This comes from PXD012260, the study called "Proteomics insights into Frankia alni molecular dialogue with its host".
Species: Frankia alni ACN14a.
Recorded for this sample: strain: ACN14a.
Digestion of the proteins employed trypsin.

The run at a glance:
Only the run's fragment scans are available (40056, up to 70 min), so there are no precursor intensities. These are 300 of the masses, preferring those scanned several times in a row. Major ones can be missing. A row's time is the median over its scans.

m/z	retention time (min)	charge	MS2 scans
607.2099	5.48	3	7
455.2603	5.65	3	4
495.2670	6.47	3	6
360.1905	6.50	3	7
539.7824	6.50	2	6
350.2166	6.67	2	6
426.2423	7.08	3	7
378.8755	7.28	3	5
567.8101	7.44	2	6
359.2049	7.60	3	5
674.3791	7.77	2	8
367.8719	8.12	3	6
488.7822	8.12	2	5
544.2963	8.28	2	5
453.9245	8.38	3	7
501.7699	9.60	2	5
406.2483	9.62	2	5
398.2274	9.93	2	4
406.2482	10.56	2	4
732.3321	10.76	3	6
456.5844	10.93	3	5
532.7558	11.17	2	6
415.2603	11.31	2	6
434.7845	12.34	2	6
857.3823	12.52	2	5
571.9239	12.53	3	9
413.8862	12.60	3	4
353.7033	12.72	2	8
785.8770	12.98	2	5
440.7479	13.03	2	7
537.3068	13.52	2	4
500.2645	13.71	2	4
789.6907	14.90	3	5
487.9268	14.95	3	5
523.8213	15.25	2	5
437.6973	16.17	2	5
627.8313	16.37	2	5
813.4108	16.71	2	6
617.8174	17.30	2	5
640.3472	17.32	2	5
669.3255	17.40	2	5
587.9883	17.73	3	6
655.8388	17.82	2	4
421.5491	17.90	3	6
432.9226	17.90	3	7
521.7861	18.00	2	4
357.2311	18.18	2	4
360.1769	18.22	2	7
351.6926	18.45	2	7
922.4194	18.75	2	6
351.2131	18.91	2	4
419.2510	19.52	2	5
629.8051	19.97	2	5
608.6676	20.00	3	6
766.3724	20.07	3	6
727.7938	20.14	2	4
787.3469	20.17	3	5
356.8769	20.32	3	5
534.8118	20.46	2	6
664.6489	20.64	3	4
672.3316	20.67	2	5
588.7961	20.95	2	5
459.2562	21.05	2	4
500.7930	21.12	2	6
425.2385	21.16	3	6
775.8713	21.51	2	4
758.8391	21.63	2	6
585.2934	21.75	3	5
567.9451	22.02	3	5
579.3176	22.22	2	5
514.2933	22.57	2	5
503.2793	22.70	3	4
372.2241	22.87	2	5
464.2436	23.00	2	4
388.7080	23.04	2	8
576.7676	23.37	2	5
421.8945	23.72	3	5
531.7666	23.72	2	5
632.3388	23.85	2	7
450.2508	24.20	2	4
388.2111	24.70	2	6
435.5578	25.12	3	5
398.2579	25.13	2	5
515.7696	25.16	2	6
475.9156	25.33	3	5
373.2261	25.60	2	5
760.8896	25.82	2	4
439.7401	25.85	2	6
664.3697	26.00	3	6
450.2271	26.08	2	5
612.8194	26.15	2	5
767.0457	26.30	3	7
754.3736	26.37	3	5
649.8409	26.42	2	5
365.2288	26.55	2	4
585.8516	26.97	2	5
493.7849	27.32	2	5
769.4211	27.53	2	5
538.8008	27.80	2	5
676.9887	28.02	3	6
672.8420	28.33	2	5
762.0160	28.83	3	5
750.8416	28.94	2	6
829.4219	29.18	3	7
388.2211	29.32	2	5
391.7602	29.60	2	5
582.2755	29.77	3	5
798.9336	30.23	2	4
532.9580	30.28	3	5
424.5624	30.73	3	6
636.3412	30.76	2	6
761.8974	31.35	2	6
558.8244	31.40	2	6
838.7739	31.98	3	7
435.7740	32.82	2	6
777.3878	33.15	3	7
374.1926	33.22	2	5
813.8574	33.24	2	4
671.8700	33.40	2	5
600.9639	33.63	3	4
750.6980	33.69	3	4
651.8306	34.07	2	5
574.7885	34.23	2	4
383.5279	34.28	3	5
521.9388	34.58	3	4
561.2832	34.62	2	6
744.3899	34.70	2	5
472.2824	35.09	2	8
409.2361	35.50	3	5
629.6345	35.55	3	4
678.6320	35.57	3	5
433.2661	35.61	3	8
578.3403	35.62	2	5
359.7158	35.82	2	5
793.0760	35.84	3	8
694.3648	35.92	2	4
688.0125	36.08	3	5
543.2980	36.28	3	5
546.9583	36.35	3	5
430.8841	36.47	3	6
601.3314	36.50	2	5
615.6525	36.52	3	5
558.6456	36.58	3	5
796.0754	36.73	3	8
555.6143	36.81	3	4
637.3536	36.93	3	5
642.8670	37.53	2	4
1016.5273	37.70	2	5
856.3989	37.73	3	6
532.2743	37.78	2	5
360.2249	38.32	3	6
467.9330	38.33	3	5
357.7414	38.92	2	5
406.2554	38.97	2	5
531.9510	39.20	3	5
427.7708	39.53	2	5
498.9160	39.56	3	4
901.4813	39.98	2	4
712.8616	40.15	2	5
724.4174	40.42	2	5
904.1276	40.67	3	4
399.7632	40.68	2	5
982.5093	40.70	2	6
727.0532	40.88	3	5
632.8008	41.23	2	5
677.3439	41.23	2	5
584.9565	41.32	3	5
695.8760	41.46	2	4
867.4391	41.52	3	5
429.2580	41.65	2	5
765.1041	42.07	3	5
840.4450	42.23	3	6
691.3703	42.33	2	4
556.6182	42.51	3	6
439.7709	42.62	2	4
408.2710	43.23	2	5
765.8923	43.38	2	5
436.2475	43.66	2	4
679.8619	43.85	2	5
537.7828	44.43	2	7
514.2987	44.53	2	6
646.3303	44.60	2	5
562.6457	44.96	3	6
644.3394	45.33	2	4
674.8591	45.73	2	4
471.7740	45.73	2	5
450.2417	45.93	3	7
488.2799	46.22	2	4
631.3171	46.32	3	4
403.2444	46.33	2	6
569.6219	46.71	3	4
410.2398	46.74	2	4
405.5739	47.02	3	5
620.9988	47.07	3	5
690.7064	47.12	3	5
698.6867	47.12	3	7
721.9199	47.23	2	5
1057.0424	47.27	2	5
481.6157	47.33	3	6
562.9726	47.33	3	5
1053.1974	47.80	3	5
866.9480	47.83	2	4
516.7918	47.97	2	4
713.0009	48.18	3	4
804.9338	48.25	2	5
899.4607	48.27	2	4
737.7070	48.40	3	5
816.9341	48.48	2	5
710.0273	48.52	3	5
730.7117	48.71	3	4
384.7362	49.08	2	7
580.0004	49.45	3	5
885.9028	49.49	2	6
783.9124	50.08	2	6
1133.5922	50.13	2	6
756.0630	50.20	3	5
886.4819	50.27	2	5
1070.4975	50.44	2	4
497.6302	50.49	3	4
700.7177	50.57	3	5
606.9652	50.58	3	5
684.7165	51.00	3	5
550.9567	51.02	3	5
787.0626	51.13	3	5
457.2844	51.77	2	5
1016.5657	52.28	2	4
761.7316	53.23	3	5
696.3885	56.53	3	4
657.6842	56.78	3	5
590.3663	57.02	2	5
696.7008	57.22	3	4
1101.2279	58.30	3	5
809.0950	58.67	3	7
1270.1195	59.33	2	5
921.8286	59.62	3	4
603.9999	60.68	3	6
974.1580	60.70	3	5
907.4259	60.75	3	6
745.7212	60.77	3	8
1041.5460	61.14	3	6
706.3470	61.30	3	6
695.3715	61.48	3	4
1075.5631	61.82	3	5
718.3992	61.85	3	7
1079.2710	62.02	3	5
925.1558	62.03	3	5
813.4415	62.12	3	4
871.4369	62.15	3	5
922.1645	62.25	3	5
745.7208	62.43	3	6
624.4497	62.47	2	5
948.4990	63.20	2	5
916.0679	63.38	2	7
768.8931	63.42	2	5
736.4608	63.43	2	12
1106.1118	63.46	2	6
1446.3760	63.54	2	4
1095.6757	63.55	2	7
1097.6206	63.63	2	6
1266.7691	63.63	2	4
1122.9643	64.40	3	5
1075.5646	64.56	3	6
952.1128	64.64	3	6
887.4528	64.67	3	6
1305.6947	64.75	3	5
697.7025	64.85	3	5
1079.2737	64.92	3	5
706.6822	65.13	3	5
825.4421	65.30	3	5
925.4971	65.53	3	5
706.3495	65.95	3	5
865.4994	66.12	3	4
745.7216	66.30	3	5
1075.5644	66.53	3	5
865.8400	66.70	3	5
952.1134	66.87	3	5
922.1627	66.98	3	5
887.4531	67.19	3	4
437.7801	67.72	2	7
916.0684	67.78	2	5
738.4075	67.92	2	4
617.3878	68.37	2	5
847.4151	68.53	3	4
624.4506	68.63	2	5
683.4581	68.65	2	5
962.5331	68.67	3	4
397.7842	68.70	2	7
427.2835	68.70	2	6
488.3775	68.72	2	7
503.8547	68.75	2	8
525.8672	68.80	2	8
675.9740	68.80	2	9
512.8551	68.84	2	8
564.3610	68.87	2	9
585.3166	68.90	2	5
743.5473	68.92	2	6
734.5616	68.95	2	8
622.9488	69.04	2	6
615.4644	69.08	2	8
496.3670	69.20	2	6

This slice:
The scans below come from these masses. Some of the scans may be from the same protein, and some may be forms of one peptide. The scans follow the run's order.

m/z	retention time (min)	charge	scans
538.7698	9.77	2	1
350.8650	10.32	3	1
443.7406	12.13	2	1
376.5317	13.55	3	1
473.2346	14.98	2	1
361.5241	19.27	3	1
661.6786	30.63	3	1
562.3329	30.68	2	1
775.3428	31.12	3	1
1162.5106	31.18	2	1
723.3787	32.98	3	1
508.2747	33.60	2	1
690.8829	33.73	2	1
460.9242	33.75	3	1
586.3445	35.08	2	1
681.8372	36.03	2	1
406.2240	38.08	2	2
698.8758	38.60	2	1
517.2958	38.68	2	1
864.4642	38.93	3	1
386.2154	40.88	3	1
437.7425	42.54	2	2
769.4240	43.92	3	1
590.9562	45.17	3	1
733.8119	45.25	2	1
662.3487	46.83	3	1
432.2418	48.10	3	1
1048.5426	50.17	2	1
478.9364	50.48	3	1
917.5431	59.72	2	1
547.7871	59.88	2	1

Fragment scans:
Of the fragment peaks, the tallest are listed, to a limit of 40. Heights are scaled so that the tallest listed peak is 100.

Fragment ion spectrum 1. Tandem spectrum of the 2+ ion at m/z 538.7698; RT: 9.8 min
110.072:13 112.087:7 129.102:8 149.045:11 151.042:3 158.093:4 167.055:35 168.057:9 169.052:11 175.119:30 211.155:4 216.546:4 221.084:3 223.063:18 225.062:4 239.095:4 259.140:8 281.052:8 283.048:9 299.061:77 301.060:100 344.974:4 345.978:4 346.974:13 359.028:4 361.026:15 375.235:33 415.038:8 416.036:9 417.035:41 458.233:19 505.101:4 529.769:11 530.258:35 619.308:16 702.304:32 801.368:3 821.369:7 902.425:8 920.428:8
Fragment matches: {"y1 +R": 175.12, "y3 +VT": 375.24, "y5 +ED": 619.31, "y7 +SD": 821.37, "y8 +V": 920.43, "b4": 458.23, "b6 +ED": 702.30, "b7 +V": 801.37, "b8 +T": 902.43, "y1-17": 158.09, "y2-17": 259.14, "precursor-18^2": 529.77, "precursor-17^2": 530.26, "immonium R-17": 112.09}
Call: RVSDEDVTR
Confidence in the match: 0.99
Alternatives: none
Protein: Aminoglycoside phosphotransferase domain-containing protein (FRAAL4112, Q0RIB6)

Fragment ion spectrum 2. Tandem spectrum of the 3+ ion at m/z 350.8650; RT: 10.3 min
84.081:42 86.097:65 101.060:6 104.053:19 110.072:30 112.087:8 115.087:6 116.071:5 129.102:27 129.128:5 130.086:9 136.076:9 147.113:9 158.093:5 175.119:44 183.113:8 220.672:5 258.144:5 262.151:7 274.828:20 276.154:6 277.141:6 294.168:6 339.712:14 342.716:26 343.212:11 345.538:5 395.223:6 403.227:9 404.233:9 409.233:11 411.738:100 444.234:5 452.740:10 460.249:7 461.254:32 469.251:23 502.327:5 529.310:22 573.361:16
Fragment matches: {"y1 +R": 175.12, "y5": 529.31, "y6^2 +R": 343.21, "y7^2 +H": 411.74, "y7^3": 274.83, "y8^2 +D": 469.25, "y1-17": 158.09, "y7-17^2": 403.23, "y8-18^2": 460.25, "internal SGL": 258.14, "internal HR": 294.17, "immonium L/I": 86.10, "immonium H": 110.07, "immonium R-17": 112.09}
Call: LDHRPSGLR
Confidence in the match: 0.99
Alternatives: none
Protein: ATP/GTP-binding protein (FRAAL2322, Q0RNB8)

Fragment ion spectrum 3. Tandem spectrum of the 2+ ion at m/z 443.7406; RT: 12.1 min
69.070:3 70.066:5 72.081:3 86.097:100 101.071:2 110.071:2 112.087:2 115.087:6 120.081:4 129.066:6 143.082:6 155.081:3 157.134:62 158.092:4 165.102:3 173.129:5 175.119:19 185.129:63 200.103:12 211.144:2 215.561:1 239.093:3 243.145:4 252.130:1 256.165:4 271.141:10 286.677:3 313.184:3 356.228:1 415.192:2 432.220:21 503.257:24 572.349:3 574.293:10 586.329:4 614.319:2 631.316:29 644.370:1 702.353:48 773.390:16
Fragment matches: {"y1 +R": 175.12, "y4 +GAE": 432.22, "y5 +A": 503.26, "y5^2": 252.13, "y6 +A": 574.29, "y7 +G": 631.32, "y8 +A": 702.35, "y9 +A": 773.39, "b2 +IA": 185.13, "b3 +A": 256.17, "b4 +G": 313.18, "y1-17": 158.09, "y4-17": 415.19, "a2": 157.13, "internal AG-28": 101.07, "internal AA-28": 115.09, "internal AG": 129.07, "internal AA": 143.08, "internal AAG": 200.10, "internal AAGA": 271.14, "immonium L/I": 86.10, "immonium R-17": 112.09}
Call: IAAGAAGAER
Confidence in the match: 0.99
Alternatives: none
Protein: histidine kinase (FRAAL5212, Q0RFA2)

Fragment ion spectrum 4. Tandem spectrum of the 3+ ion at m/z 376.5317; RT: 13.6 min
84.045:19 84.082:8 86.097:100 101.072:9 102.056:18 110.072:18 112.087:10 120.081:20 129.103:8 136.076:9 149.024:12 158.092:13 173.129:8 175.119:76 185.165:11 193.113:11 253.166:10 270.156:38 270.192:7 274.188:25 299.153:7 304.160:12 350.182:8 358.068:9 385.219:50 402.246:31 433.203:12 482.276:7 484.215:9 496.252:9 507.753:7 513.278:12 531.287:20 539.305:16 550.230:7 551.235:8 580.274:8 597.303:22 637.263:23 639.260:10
Fragment matches: {"y1 +R": 175.12, "y2 +V": 274.19, "y3 +Q": 402.25, "y4 +E": 531.29, "y8^2": 507.75, "b2 +IR": 270.19, "b3 +D": 385.22, "b3^2": 193.11, "b4 +P": 482.28, "b5 +D": 597.30, "b5^2": 299.15, "y1-17": 158.09, "y4-18": 513.28, "b2-17": 253.17, "b5-17": 580.27, "internal RDPD": 484.22, "immonium E-18": 84.05, "immonium L/I": 86.10, "immonium Q": 101.07, "immonium E": 102.06, "immonium R-17": 112.09}
Call: IRDPDEQVR
Confidence in the match: 0.99
Alternatives: none
Protein: Aminoglycoside phosphotransferase domain-containing protein (FRAAL4112, Q0RIB6)

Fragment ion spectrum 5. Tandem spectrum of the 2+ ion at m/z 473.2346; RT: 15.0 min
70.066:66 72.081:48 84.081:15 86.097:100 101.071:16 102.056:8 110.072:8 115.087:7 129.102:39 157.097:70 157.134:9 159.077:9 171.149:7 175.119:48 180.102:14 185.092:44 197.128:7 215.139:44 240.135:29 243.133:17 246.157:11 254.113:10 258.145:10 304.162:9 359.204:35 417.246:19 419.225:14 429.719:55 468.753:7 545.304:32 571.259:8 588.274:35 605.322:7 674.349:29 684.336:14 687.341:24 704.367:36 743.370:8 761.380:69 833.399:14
Fragment matches: {"y1 +R": 175.12, "y2 +E": 304.16, "y3 +L": 417.25, "y4 +Q": 545.30, "y5 +E": 674.35, "y6 +S": 761.38, "y7^2 +P": 429.72, "b2 +SP": 185.09, "y6-18": 743.37, "b3-18": 254.11, "a2": 157.10, "internal LE-28": 215.14, "internal LE": 243.13, "immonium P": 70.07, "immonium L/I": 86.10, "immonium Q": 101.07, "immonium E": 102.06}
Call: SPSEQLER
Confidence in the match: 0.99
Alternatives: none
Protein: ATP/GTP-binding protein (FRAAL2322, Q0RNB8)

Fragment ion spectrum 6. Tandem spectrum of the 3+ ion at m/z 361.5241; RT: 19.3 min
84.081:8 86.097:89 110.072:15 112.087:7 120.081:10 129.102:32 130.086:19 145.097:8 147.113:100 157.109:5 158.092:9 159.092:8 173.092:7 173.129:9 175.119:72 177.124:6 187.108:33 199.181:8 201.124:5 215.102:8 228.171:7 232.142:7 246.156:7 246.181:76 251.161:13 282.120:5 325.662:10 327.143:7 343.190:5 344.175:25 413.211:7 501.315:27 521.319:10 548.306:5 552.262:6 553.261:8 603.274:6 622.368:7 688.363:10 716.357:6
Fragment matches: {"y1 +R": 175.12, "y6": 688.36, "y7^2 +H": 413.21, "b2 +LS": 201.12, "y1-18": 157.11, "y1-17": 158.09, "a2": 173.13, "internal SGH": 282.12, "immonium L/I": 86.10, "immonium H": 110.07, "immonium R-17": 112.09}
Call: LSGHAIDVDR
Confidence in the match: 0.90
Alternatives: none
Protein: Aminoglycoside phosphotransferase domain-containing protein (FRAAL4112, Q0RIB6)

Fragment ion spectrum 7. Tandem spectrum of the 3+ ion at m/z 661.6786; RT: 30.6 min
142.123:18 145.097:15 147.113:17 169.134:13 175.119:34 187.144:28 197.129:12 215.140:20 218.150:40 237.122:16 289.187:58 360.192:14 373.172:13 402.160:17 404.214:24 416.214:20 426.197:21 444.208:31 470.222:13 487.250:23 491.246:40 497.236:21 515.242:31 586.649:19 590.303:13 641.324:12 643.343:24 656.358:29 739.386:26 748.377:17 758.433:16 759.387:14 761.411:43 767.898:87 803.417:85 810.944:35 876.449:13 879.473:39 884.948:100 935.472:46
Fragment matches: {"y1 +R": 175.12, "y6": 758.43, "y10^2": 641.32, "y12^2 +PV": 739.39, "y13^2 +G": 767.90, "y14^2 +A": 803.42, "y15^2 +Y": 884.95, "y15^3": 590.30, "y16^2 +T": 935.47, "b2 +LT": 215.14, "y13-17^2": 759.39, "b2-18": 197.13, "b3-18": 360.19, "a2": 187.14}
Call: LTYAGPVHDRDFHVTVR
Confidence in the match: 0.99
Alternatives: none
Protein: histidine kinase (FRAAL5212, Q0RFA2)

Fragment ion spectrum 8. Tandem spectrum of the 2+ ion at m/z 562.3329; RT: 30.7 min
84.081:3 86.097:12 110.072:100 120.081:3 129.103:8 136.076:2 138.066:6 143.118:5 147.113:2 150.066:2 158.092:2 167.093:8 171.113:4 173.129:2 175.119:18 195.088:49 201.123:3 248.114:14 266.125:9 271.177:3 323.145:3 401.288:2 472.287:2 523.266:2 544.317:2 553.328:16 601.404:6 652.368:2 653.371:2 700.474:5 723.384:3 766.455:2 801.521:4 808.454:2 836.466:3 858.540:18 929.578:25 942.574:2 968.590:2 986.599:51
Fragment matches: {"y1 +R": 175.12, "y3 +LL": 401.29, "y5 +TV": 601.40, "y6 +V": 700.47, "y7 +T": 801.52, "y8 +G": 858.54, "y9 +A": 929.58, "y10 +G": 986.60, "b2 +HG": 195.09, "b3 +A": 266.13, "b4 +G": 323.15, "b6 +TV": 523.27, "b8 +TV": 723.38, "b9 +L": 836.47, "y1-17": 158.09, "y2-17": 271.18, "y10-18": 968.59, "b3-18": 248.11, "a2": 167.09, "precursor-18^2": 553.33, "internal TV-28": 173.13, "internal TV": 201.12, "immonium L/I": 86.10, "immonium H": 110.07}
Call: HGAGTVTVLLR
Confidence in the match: 0.99
Alternatives: none
Protein: histidine kinase (FRAAL5212, Q0RFA2)

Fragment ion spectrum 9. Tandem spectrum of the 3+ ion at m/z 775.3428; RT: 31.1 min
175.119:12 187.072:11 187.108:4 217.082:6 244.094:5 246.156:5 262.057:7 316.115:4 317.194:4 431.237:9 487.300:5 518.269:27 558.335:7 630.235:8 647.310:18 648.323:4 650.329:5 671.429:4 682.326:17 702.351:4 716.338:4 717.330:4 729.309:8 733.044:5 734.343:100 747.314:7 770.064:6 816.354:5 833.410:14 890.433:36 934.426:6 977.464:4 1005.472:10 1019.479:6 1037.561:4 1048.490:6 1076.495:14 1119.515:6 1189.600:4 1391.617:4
Fragment matches: {"y1 +R": 175.12, "y2 +A": 246.16, "y3 +A": 317.19, "y4 +N": 431.24, "y5 +S": 518.27, "y6 +E": 647.31, "y7 +S": 734.34, "y8 +V": 833.41, "y9 +G": 890.43, "y10 +E": 1019.48, "y11 +G": 1076.50, "y14 +ADE": 1391.62, "b8": 747.31, "y7-18": 716.34, "b7-18": 630.24, "b8-18": 729.31, "internal AD": 187.07, "internal VS": 187.11, "internal DT": 217.08, "internal GEG": 244.09, "internal ADE": 316.12}
Call: GSDTGTEVSVADEGEGVSESNAAR
Confidence in the match: 0.99
Alternatives: none
Protein: histidine kinase (FRAAL5212, Q0RFA2)

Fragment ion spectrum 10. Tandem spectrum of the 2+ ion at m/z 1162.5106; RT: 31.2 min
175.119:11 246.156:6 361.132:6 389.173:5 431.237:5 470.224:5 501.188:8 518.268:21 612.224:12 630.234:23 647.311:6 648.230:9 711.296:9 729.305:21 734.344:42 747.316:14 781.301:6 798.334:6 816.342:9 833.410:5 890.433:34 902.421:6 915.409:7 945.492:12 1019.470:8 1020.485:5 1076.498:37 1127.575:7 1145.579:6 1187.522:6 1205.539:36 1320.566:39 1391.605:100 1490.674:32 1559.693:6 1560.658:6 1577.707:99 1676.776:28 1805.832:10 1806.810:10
Same neutral mass as scan 9, at another charge and at about the same time. Recurring here: scan 9's y5, y6, y7, y8, y9, y10, y11 and y14.
Fragment matches: {"y1 +R": 175.12, "y2 +A": 246.16, "y4 +NA": 431.24, "y5 +S": 518.27, "y6 +E": 647.31, "y7 +S": 734.34, "y8 +V": 833.41, "y9 +G": 890.43, "y10 +E": 1019.47, "y11 +G": 1076.50, "y12 +E": 1205.54, "y13 +D": 1320.57, "y14 +A": 1391.61, "y15 +V": 1490.67, "y16 +S": 1577.71, "y17 +V": 1676.78, "b4": 361.13, "b8": 747.32, "y12-18": 1187.52, "y16-18": 1559.69, "b7-18": 630.23, "b8-18": 729.31, "b9-18": 816.34, "b10-18": 915.41}
Call: GSDTGTEVSVADEGEGVSESNAAR
Confidence in the match: 0.99
Alternatives: none
Protein: histidine kinase (FRAAL5212, Q0RFA2)

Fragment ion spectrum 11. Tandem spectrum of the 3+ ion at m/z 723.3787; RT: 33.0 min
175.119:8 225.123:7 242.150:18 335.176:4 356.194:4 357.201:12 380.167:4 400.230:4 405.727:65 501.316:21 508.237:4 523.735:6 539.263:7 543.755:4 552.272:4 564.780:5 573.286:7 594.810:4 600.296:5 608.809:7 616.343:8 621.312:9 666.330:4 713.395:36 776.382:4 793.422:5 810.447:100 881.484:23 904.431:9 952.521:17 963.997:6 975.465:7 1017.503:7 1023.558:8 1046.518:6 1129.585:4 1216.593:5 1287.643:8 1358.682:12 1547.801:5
Fragment matches: {"y1 +R": 175.12, "y5": 501.32, "y6 +D": 616.34, "y7 +P": 713.40, "y7^2": 357.20, "y8 +P": 810.45, "y8^2": 405.73, "y9 +A": 881.48, "y10 +A": 952.52, "y11 +A": 1023.56, "y16": 1547.80, "y20^2": 964.00, "b2 +LQ": 242.15, "b3 +N": 356.19, "b6 +AGH": 621.31, "b10": 1017.50, "b11^2 +Q": 573.29, "b12 +A": 1216.59, "b12^2": 608.81, "b13 +A": 1287.64, "b14 +A": 1358.68, "y8-17": 793.42, "b2-17": 225.12, "b11-17^2": 564.78, "b12-17^2": 600.30, "internal NAGH": 380.17}
Call: LQNAGHPGLEQAAAPPDAAAIR
Confidence in the match: 0.99
Alternatives: none
Protein: ATP/GTP-binding protein (FRAAL2322, Q0RNB8)

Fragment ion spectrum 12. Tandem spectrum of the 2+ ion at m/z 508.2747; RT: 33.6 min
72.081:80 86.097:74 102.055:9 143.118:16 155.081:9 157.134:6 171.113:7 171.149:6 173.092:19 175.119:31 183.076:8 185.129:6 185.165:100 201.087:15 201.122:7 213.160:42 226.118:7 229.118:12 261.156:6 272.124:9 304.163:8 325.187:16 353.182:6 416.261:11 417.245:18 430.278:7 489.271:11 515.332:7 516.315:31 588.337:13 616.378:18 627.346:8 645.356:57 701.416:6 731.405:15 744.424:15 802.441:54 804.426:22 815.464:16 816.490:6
Fragment matches: {"y1 +R": 175.12, "y2 +E": 304.16, "y3 +L": 417.25, "y4 +V": 516.32, "y5 +E": 645.36, "y6 +V": 744.42, "y7 +A": 815.46, "b2 +EA": 201.09, "b3 +A": 272.12, "y5-18": 627.35, "b2-18": 183.08, "b4-18": 353.18, "a1": 102.06, "a2": 173.09, "internal AV-28": 143.12, "internal AV": 171.11, "internal VE-28": 201.12, "internal VE": 229.12, "immonium V": 72.08, "immonium L/I": 86.10}
Call: EAAVEVLER
Confidence in the match: 0.99
Alternatives: none
Protein: ATP/GTP-binding protein (FRAAL2322, Q0RNB8)
Probable second peptide in the scan: VLADTVAAVR (2+), giving b2 213.16, y4 416.26, y5 515.33, y6 616.38, y7 731.41, y8 802.44

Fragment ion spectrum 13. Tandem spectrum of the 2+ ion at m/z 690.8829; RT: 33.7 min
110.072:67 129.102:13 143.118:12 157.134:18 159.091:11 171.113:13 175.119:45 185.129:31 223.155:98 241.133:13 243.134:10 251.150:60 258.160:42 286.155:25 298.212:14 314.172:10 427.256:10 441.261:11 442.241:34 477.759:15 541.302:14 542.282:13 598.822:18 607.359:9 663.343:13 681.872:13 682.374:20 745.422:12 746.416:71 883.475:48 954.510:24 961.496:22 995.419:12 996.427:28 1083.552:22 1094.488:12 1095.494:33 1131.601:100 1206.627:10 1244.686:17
Fragment matches: {"y1 +R": 175.12, "y8": 746.42, "y9 +H": 883.48, "y9^2": 442.24, "y10 +A": 954.51, "y10^2": 477.76, "y11 +E": 1083.55, "y11^2": 542.28, "y12^2 +I": 598.82, "b2 +AL": 185.13, "b3 +I": 298.21, "b4 +E": 427.26, "a2": 157.13, "precursor-18^2": 681.87, "precursor-17^2": 682.37, "internal IE": 243.13, "internal IEA": 314.17, "immonium H": 110.07}
Call: ALIEAHGGTISVGR
Confidence in the match: 0.90
Alternatives: none
Protein: histidine kinase (FRAAL5212, Q0RFA2)

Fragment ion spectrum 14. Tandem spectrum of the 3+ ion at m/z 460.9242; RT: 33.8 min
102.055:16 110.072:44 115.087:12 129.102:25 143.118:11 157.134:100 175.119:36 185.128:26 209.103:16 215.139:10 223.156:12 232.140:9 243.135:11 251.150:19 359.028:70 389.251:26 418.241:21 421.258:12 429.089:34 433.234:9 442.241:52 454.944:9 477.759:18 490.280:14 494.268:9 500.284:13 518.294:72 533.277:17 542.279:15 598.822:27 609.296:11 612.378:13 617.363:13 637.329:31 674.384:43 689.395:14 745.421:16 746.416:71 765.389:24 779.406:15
Same neutral mass as scan 13, at another charge and at about the same time. Recurring here: scan 13's b2, y1, y8, y9^2, y10^2, y11^2 and y12^2.
Fragment matches: {"y1 +R": 175.12, "y2 +G": 232.14, "y4 +SV": 418.24, "y7 +GTI": 689.40, "y8 +G": 746.42, "y9^2 +H": 442.24, "y10^2 +A": 477.76, "y11^2 +E": 542.28, "y12^2 +I": 598.82, "b2 +AL": 185.13, "y9-18^2": 433.23, "y11-18^2": 533.28, "a2": 157.13, "internal AH": 209.10, "internal TI": 215.14, "internal IE": 243.14, "immonium E": 102.06, "immonium H": 110.07}
Call: ALIEAHGGTISVGR
Confidence in the match: 0.99
Alternatives: none
Protein: histidine kinase (FRAAL5212, Q0RFA2)

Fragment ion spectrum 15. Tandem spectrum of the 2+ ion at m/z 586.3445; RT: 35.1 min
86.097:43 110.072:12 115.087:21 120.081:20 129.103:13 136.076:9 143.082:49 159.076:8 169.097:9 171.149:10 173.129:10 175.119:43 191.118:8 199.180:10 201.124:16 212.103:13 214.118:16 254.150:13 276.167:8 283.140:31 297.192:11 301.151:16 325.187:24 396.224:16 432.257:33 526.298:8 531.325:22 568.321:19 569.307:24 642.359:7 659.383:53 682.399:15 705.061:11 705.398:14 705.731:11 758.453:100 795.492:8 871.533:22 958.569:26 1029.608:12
Fragment matches: {"y1 +R": 175.12, "y2 +T": 276.17, "y4 +GV": 432.26, "y5 +V": 531.33, "y6 +Q": 659.38, "y7 +V": 758.45, "y8 +I": 871.53, "y9 +S": 958.57, "y10 +A": 1029.61, "b2 +AA": 143.08, "b3 +A": 214.12, "b4 +S": 301.15, "y6-17": 642.36, "b4-18": 283.14, "b5-18": 396.22, "a2": 115.09, "internal AS": 159.08, "internal SI-28": 173.13, "internal SI": 201.12, "immonium L/I": 86.10}
Call: AAASIVQVGVTR
Confidence in the match: 0.99
Alternatives: none
Protein: ATP/GTP-binding protein (FRAAL2322, Q0RNB8)

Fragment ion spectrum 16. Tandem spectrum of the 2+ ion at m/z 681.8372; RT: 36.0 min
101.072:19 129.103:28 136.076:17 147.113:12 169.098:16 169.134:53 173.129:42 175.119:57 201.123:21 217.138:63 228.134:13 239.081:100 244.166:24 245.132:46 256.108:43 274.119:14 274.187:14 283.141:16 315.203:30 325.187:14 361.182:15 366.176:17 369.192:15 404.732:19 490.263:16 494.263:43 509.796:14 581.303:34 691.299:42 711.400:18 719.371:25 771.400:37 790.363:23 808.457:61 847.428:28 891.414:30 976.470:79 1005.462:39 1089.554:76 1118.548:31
Fragment matches: {"y1 +R": 175.12, "y3 +AD": 361.18, "y6 +NTD": 691.30, "y7 +V": 790.36, "y8 +T": 891.41, "y9 +N": 1005.46, "y10 +L": 1118.55, "b2 +LM": 245.13, "a2": 217.14}
Call: LMLNTVNTDADR
Confidence in the match: 0.99
Alternatives: none
Protein: histidine kinase (FRAAL5212, Q0RFA2)

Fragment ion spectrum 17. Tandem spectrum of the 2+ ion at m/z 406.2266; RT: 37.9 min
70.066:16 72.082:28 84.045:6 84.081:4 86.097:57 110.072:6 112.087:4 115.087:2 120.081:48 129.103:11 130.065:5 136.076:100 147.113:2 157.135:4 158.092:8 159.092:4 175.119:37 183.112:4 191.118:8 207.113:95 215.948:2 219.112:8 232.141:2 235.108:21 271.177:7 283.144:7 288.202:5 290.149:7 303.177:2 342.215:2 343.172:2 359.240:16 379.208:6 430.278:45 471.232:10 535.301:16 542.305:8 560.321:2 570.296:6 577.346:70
Fragment matches: {"y1 +R": 175.12, "y2 +L": 288.20, "y3 +A": 359.24, "y4 +A": 430.28, "y5 +F": 577.35, "b2 +AY": 235.11, "y1-17": 158.09, "y2-17": 271.18, "y3-17": 342.22, "y5-17": 560.32, "a2": 207.11, "internal FA-28": 191.12, "internal FA": 219.11, "internal FAA": 290.15, "immonium L/I": 86.10, "immonium R-17": 112.09, "immonium F": 120.08, "immonium Y": 136.08}
Call: AYFAALR
Confidence in the match: 0.99
Alternatives: none
Protein: ATP/GTP-binding protein (FRAAL2322, Q0RNB8)

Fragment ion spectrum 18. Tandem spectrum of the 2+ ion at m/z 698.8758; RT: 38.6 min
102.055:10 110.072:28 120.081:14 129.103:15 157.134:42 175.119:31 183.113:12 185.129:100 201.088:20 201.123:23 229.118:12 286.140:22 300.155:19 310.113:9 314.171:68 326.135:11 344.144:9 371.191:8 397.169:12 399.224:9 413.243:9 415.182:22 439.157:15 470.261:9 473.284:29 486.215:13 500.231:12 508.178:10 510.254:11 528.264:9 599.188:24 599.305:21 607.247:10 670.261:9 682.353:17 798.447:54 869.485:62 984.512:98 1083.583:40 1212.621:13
Fragment matches: {"y1 +R": 175.12, "y4 +GQL": 473.28, "y7 +VPE": 798.45, "y8 +A": 869.49, "y9 +D": 984.51, "y10 +V": 1083.58, "y11 +E": 1212.62, "b2 +LA": 185.13, "b3 +E": 314.17, "b4 +V": 413.24, "b5 +D": 528.26, "b6 +A": 599.31, "y6-17": 682.35, "b5-18": 510.25, "a2": 157.13, "internal AE": 201.09, "internal EV-28": 201.12, "internal EV": 229.12, "internal VDA": 286.14, "internal AEV": 300.16, "internal EVD-18": 326.14, "internal EVD": 344.14, "internal AEVD": 415.18, "immonium E": 102.06}
Call: LAEVDAVPEGQLR
Confidence in the match: 0.99
Alternatives: none
Protein: ATP/GTP-binding protein (FRAAL2322, Q0RNB8)

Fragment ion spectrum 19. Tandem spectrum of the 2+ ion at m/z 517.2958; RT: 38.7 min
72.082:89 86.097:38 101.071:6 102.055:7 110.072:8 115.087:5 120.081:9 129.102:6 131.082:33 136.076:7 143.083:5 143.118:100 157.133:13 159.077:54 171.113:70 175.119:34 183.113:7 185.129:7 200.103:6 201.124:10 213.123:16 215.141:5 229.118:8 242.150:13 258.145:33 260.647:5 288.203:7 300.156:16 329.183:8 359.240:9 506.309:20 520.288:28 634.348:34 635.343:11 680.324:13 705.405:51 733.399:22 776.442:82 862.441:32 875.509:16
Fragment matches: {"y1 +R": 175.12, "y2 +L": 288.20, "y3 +A": 359.24, "y4 +F": 506.31, "y6 +AQ": 705.41, "y7 +A": 776.44, "y8 +V": 875.51, "b2 +SA": 159.08, "b3 +V": 258.15, "b4 +A": 329.18, "a2": 131.08, "internal AA-28": 115.09, "internal AA": 143.08, "internal AV-28": 143.12, "internal AL-28": 157.13, "internal AV": 171.11, "internal AL": 185.13, "internal AQ": 200.10, "internal AVA": 242.15, "immonium V": 72.08, "immonium L/I": 86.10, "immonium Q": 101.07, "immonium F": 120.08}
Call: SAVAAQFALR
Confidence in the match: 0.99
Alternatives: none
Protein: ATP/GTP-binding protein (FRAAL2322, Q0RNB8)

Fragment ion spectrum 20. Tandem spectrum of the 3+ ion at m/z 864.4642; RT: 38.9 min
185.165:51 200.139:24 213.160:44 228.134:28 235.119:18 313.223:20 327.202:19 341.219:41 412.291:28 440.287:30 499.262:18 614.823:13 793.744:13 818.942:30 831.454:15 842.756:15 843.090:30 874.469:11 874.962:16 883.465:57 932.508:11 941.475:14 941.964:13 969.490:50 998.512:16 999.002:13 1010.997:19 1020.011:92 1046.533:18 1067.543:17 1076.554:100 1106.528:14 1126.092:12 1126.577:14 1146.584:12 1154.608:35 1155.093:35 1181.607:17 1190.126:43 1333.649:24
Fragment matches: {"y14^2": 818.94, "y15^2 +E": 883.47, "y17^2 +GD": 969.49, "y18^2 +T": 1020.01, "y19^2 +I": 1076.55, "y20^2 +V": 1126.09, "y21^2 +G": 1154.61, "y22^2 +A": 1190.13, "y22^3": 793.74, "b2 +VL": 213.16, "b4 +AG": 341.22, "b5 +V": 440.29, "y19-18^2": 1067.54, "y22-17^2": 1181.61, "a2": 185.17, "a4": 313.22, "a5": 412.29, "internal AGV": 228.13}
Call: VLAGVITGDEPLSTRPVPAEERER
Confidence in the match: 0.90
Alternatives: none
Protein: ATP/GTP-binding protein (FRAAL2322, Q0RNB8)

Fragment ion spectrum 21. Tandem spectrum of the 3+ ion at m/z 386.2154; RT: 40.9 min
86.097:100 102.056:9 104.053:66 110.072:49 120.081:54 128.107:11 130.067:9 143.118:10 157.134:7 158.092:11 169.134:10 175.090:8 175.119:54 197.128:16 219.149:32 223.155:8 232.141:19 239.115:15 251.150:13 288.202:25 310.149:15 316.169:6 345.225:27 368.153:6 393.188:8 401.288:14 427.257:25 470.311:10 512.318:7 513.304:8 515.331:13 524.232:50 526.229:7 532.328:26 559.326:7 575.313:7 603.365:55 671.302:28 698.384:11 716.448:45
Fragment matches: {"y1 +R": 175.12, "y2 +L": 288.20, "y3 +L": 401.29, "y4 +M": 532.33, "y5 +A": 603.37, "y6 +L": 716.45, "y7^2 +H": 427.26, "y9^2 +AT": 513.30, "y1-17": 158.09, "a2": 175.09, "internal HL-28": 223.16, "internal TH": 239.12, "internal HL": 251.15, "internal ATH": 310.15, "internal LAM": 316.17, "immonium L/I": 86.10, "immonium M": 104.05, "immonium H": 110.07}
Call: MATHLAMLLR
Confidence in the match: 0.99
Alternatives: none
Protein: ATP/GTP-binding protein (FRAAL2322, Q0RNB8)

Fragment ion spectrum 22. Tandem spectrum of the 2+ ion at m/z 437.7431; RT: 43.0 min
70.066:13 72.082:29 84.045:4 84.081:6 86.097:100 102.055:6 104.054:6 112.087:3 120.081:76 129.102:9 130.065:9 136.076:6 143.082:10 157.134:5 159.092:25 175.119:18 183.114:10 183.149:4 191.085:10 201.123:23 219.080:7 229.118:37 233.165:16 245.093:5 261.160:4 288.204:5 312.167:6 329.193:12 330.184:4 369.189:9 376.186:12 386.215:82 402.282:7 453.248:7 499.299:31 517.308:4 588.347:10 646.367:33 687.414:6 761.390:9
Fragment matches: {"y1 +R": 175.12, "y3 +PG": 329.19, "y4 +G": 386.22, "y5 +L": 499.30, "y6 +F": 646.37, "y7 +D": 761.39, "b2 +ID": 229.12, "b3 +F": 376.19, "y3-17": 312.17, "y4-17": 369.19, "a2": 201.12, "internal FL-28": 233.17, "internal FL": 261.16, "immonium P": 70.07, "immonium L/I": 86.10, "immonium R-17": 112.09, "immonium F": 120.08}
Call: IDFLGPGR
Confidence in the match: 0.99
Alternatives: none
Protein: ATP/GTP-binding protein (FRAAL2322, Q0RNB8)

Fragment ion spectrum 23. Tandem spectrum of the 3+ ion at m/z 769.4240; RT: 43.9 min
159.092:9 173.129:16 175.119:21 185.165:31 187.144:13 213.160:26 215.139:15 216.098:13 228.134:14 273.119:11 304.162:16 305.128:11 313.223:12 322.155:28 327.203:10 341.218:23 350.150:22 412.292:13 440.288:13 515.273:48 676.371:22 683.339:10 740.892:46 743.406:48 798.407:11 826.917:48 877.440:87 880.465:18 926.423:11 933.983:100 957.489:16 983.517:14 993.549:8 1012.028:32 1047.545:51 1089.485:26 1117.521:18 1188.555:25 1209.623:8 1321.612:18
Against scan 20, this peptide measures about 285.12 Da lighter. The peaks in common include scan 20's b2, b4 and b5. Moved by the same mass, divided by the ion's charge: scan 20's y14^2 to 676.37 (y12^2 here), y15^2 to 740.89 (y13^2 here), y17^2 to 826.92 (y15^2 here), y18^2 to 877.44 (y16^2 here), y19^2 to 933.98 (y17^2 here).
Fragment matches: {"y1 +R": 175.12, "y2 +E": 304.16, "y12^2": 676.37, "y13^2 +E": 740.89, "y14^2 +D": 798.41, "y15^2 +G": 826.92, "y16^2 +T": 877.44, "y17^2 +I": 933.98, "y18^2 +V": 983.52, "y19^2 +G": 1012.03, "y20^2 +A": 1047.55, "b2 +VL": 213.16, "b4 +AG": 341.22, "b5 +V": 440.29, "y6-17": 683.34, "a2": 185.17, "a4": 313.22, "a5": 412.29, "internal IT-28": 187.14, "internal IT": 215.14, "internal AGV": 228.13}
Call: VLAGVITGDEPLSTRPVPAEER
Confidence in the match: 0.90
Alternatives: none
Protein: ATP/GTP-binding protein (FRAAL2322, Q0RNB8)

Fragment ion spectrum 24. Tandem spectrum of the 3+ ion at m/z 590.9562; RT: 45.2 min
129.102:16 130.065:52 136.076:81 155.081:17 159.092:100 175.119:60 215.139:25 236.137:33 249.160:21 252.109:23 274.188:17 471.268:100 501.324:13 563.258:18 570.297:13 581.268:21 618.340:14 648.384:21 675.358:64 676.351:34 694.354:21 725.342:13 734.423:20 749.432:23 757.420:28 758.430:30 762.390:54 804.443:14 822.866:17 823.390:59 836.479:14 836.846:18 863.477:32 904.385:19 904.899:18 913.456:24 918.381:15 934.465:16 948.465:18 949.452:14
Fragment matches: {"y1 +R": 175.12, "y5": 471.27, "y5^2": 236.14, "y6 +F": 618.34, "y7 +G": 675.36, "y8 +S": 762.39, "y9 +W": 948.47, "b2 +HN": 252.11, "b5 +VET": 581.27, "b6 +I": 694.35, "b7 +E": 823.39, "b5-18": 563.26, "internal TI": 215.14, "immonium W": 159.09}
Call: HNVETIEWSGFPAAGR
Confidence in the match: 0.99
Alternatives: none
Protein: ATP/GTP-binding protein (FRAAL2322, Q0RNB8)

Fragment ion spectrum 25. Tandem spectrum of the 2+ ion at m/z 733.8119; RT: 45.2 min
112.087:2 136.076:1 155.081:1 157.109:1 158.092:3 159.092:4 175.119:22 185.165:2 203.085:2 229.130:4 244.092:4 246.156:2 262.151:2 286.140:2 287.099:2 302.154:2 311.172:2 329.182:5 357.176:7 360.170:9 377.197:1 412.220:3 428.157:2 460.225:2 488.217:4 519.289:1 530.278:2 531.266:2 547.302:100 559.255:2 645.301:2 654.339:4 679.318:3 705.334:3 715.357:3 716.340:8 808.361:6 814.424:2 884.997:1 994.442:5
Fragment matches: {"y1 +R": 175.12, "y2 +S": 262.15, "y5 +SAV": 519.29, "y6 +C[Carbamidomethyl]": 679.32, "y7 +E": 808.36, "y8 +W": 994.44, "b3 +GND": 287.10, "y1-18": 157.11, "y1-17": 158.09, "immonium R-17": 112.09, "immonium W": 159.09}
Call: GNDWWEC[Carbamidomethyl]SAVSR
Confidence in the match: 0.99
Alternatives: none
Protein: histidine kinase (FRAAL5212, Q0RFA2)

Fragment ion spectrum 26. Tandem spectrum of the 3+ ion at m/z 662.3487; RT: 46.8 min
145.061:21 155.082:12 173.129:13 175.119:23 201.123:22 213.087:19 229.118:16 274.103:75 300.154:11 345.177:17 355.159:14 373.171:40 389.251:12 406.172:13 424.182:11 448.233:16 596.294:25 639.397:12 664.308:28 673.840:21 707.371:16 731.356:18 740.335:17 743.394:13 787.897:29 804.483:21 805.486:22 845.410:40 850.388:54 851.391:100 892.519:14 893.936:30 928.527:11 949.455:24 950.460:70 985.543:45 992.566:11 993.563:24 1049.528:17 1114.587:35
Fragment matches: {"y1 +R": 175.12, "y3 +TL": 389.25, "y5 +HL": 639.40, "y8 +STT": 928.53, "y9 +G": 985.54, "y10 +E": 1114.59, "y13^2 +ADI": 707.37, "b4-17": 355.16}
Call: QAATSLADIEGSTTHLTLR
Confidence in the match: 0.90
Alternatives: none
Protein: ATP/GTP-binding protein (FRAAL2322, Q0RNB8)
Probable second peptide in the scan: SGEVVWTDLC[Carbamidomethyl]R (2+), giving b2 145.06, b3 274.10, b4 373.17, y3 448.23, y5 664.31, y6 850.39, y7 949.46

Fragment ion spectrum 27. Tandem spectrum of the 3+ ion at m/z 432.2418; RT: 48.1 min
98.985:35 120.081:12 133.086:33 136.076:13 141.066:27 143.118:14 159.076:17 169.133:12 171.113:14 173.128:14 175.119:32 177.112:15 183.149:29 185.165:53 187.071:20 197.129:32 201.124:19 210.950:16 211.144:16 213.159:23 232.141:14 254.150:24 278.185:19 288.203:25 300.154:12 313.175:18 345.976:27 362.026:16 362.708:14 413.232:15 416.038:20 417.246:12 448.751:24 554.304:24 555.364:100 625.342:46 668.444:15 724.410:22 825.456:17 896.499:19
Fragment matches: {"y1 +R": 175.12, "y2 +L": 288.20, "y3 +E": 417.25, "y4 +H": 554.30, "y5 +A": 625.34, "y5^2": 313.18, "y6 +V": 724.41, "y6^2": 362.71, "y7 +T": 825.46, "y7^2": 413.23, "y8 +A": 896.50, "y8^2": 448.75, "b2 +AD": 187.07, "b3 +L": 300.15, "a2": 159.08}
Call: ADLVATVAHELR
Confidence in the match: 0.99
Alternatives: none
Protein: histidine kinase (FRAAL5212, Q0RFA2)

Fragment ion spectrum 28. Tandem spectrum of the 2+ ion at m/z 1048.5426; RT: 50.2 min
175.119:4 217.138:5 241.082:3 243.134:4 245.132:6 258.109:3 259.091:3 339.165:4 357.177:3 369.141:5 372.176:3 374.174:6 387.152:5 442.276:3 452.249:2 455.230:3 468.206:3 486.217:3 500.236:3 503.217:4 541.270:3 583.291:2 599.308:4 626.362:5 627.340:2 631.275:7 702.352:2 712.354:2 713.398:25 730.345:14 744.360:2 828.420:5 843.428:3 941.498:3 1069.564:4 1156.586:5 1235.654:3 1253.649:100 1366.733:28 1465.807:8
Fragment matches: {"y1 +R": 175.12, "y4 +PAV": 442.28, "y6 +PS": 626.36, "y7 +S": 713.40, "y8 +D": 828.42, "y9 +I": 941.50, "y11 +GA": 1069.56, "y12 +S": 1156.59, "y13 +P": 1253.65, "y14 +L": 1366.73, "y15 +V": 1465.81, "b2 +ML": 245.13, "b3 +E": 374.17, "b4 +E": 503.22, "b5 +Q": 631.28, "b6 +V": 730.35, "b7 +L": 843.43, "a2": 217.14, "a6": 702.35, "internal EE-18": 241.08, "internal LE": 243.13, "internal EQ": 258.11, "internal EE": 259.09, "internal EQV-18": 339.17, "internal EQV": 357.18, "internal EEQ-18": 369.14, "internal LEE": 372.18, "internal EEQ": 387.15, "internal PSPAV": 452.25, "internal EEQV": 486.22, "internal LEEQ": 500.24}
Call: MLEEQVLPSGAIDSPSPAVR
Confidence in the match: 0.99
Alternatives: none
Protein: ATP/GTP-binding protein (FRAAL2322, Q0RNB8)

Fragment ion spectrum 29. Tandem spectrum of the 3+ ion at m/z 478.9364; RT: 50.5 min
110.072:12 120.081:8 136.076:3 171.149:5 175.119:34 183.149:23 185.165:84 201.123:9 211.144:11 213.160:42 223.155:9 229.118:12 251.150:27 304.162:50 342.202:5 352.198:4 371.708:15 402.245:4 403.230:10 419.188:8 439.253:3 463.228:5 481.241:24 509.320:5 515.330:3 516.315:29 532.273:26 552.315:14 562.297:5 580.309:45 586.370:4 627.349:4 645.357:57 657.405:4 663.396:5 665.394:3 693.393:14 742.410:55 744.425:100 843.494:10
Fragment matches: {"y1 +R": 175.12, "y2 +E": 304.16, "y3 +D": 419.19, "y4 +L": 532.27, "y5 +L": 645.36, "y6 +P": 742.41, "y6^2": 371.71, "b2 +HL": 251.15, "b3 +T": 352.20, "b4 +E": 481.24, "b5 +V": 580.31, "b6 +L": 693.39, "y5-18": 627.35, "b4-18": 463.23, "b5-18": 562.30, "a2": 223.16, "a5": 552.32, "a6": 665.39, "internal LP-28": 183.15, "internal VL-28": 185.17, "internal EV-28": 201.12, "internal LP": 211.14, "internal VL": 213.16, "internal EV": 229.12, "internal EVL": 342.20, "internal EVLP": 439.25, "immonium H": 110.07}
Call: HLTEVLPLLDER
Confidence in the match: 0.99
Alternatives: none
Protein: histidine kinase (FRAAL5212, Q0RFA2)
Probable second peptide in the scan: RVGPVPGLAAILNR (3+), giving y3 402.25, b5 509.32, y4 515.33, y5 586.37, y6 657.41, b7 663.40

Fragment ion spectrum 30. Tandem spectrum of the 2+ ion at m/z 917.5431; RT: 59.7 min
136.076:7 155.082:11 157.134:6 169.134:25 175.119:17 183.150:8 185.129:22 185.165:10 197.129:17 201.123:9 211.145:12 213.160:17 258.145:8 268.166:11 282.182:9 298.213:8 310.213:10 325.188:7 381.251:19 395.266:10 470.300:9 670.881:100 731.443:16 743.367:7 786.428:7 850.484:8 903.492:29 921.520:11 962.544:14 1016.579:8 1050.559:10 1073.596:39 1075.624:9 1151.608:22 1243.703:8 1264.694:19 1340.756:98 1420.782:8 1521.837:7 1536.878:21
Fragment matches: {"y1 +R": 175.12, "y7": 731.44, "y9 +GD": 903.49, "y10 +L": 1016.58, "y11 +G": 1073.60, "y13 +GI": 1243.70, "y14 +P": 1340.76, "y14^2": 670.88, "y16 +PV": 1536.88, "b2 +LA": 185.13, "b3 +L": 298.21, "b4 +P": 395.27, "a2": 157.13, "internal PG": 155.08, "internal PV-28": 169.13, "internal LP-28": 183.15, "internal PV": 197.13, "internal VT": 201.12, "internal LP": 211.15, "internal PGI": 268.17, "internal ALP": 282.18, "internal LPV": 310.21, "internal PGIG": 325.19, "internal ALPV": 381.25}
Call: LALPVPGIGLGDLTAVTAR
Confidence in the match: 0.99
Alternatives: none
Protein: ATP/GTP-binding protein (FRAAL2322, Q0RNB8)

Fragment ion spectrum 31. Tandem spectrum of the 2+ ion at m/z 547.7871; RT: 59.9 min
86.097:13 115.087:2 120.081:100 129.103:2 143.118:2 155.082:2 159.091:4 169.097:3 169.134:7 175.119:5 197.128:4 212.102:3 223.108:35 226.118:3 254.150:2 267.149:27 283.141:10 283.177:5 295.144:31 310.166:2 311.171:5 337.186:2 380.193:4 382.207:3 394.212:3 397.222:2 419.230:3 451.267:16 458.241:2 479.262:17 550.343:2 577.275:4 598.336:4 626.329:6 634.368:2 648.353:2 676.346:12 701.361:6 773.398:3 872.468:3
Fragment matches: {"y2 +FG": 223.11, "y4 +PV": 419.23, "y8": 701.36, "b2 +FF": 295.14, "b3 +V": 394.21, "b7": 676.35, "b8 +P": 773.40, "b9 +V": 872.47, "a2": 267.15, "a7": 648.35, "internal GP": 155.08, "internal PA": 169.10, "internal VP-28": 169.13, "internal VP": 197.13, "internal GGP": 212.10, "internal PAG": 226.12, "internal GPV": 254.15, "internal PAGG": 283.14, "internal GGPV": 311.17, "internal PAGGP": 380.19, "internal PAGGPV": 479.26, "immonium F": 120.08}
Call: FFVPAGGPVFG
Confidence in the match: 0.99
Alternatives: none
Protein: histidine kinase (FRAAL5212, Q0RFA2)

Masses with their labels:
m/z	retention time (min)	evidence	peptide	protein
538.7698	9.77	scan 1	RVSDEDVTR	Aminoglycoside phosphotransferase domain-containing protein (Q0RIB6)
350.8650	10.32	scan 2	LDHRPSGLR	ATP/GTP-binding protein (Q0RNB8)
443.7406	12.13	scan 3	IAAGAAGAER	histidine kinase (Q0RFA2)
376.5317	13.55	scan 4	IRDPDEQVR	Aminoglycoside phosphotransferase domain-containing protein (Q0RIB6)
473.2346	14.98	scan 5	SPSEQLER	ATP/GTP-binding protein (Q0RNB8)
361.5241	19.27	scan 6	LSGHAIDVDR	Aminoglycoside phosphotransferase domain-containing protein (Q0RIB6)
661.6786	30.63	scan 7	LTYAGPVHDRDFHVTVR	histidine kinase (Q0RFA2)
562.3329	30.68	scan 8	HGAGTVTVLLR	histidine kinase (Q0RFA2)
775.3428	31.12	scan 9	GSDTGTEVSVADEGEGVSESNAAR	histidine kinase (Q0RFA2)
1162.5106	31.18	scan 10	GSDTGTEVSVADEGEGVSESNAAR	histidine kinase (Q0RFA2)
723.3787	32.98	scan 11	LQNAGHPGLEQAAAPPDAAAIR	ATP/GTP-binding protein (Q0RNB8)
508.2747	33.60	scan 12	EAAVEVLER	ATP/GTP-binding protein (Q0RNB8)
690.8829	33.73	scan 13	ALIEAHGGTISVGR	histidine kinase (Q0RFA2)
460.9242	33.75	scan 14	ALIEAHGGTISVGR	histidine kinase (Q0RFA2)
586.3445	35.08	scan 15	AAASIVQVGVTR	ATP/GTP-binding protein (Q0RNB8)
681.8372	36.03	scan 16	LMLNTVNTDADR	histidine kinase (Q0RFA2)
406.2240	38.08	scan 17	AYFAALR	ATP/GTP-binding protein (Q0RNB8)
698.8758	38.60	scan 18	LAEVDAVPEGQLR	ATP/GTP-binding protein (Q0RNB8)
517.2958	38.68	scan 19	SAVAAQFALR	ATP/GTP-binding protein (Q0RNB8)
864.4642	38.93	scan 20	VLAGVITGDEPLSTRPVPAEERER	ATP/GTP-binding protein (Q0RNB8)
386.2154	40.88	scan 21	MATHLAMLLR	ATP/GTP-binding protein (Q0RNB8)
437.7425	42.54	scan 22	IDFLGPGR	ATP/GTP-binding protein (Q0RNB8)
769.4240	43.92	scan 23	VLAGVITGDEPLSTRPVPAEER	ATP/GTP-binding protein (Q0RNB8)
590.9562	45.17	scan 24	HNVETIEWSGFPAAGR	ATP/GTP-binding protein (Q0RNB8)
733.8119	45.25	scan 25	GNDWWEC[Carbamidomethyl]SAVSR	histidine kinase (Q0RFA2)
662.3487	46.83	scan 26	QAATSLADIEGSTTHLTLR	ATP/GTP-binding protein (Q0RNB8)
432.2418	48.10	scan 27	ADLVATVAHELR	histidine kinase (Q0RFA2)
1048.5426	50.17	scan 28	MLEEQVLPSGAIDSPSPAVR	ATP/GTP-binding protein (Q0RNB8)
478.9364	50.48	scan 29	HLTEVLPLLDER	histidine kinase (Q0RFA2)
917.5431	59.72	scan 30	LALPVPGIGLGDLTAVTAR	ATP/GTP-binding protein (Q0RNB8)
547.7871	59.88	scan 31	FFVPAGGPVFG	histidine kinase (Q0RFA2)

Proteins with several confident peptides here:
- Scans 1, 4 and 6: 3 peptides of Aminoglycoside phosphotransferase domain-containing protein (FRAAL4112, Q0RIB6). These scans cover residues 130-138, 275-284 and 448-456 of its 488 residues.
- Scans 2, 5, 11, 12, 15, 17, 18, 19, 20, 21, 22, 23, 24, 26, 28 and 30: 16 peptides of ATP/GTP-binding protein (FRAAL2322, Q0RNB8). These scans cover residues 116-137, 148-171, 196-202, 347-370, 464-475, 495-522, 576-585, 627-634, 724-732, 843-855, 905-924, 968-977 and 1117-1135 of its 1337 residues.
- Scans 3, 7, 8, 9, 10, 13, 14, 16, 25, 27, 29 and 31: 10 peptides of histidine kinase (FRAAL5212, Q0RFA2). These scans cover residues 78-101, 114-130, 159-170, 197-208, 248-257, 290-324, 348-361 and 371-381 of its 381 residues.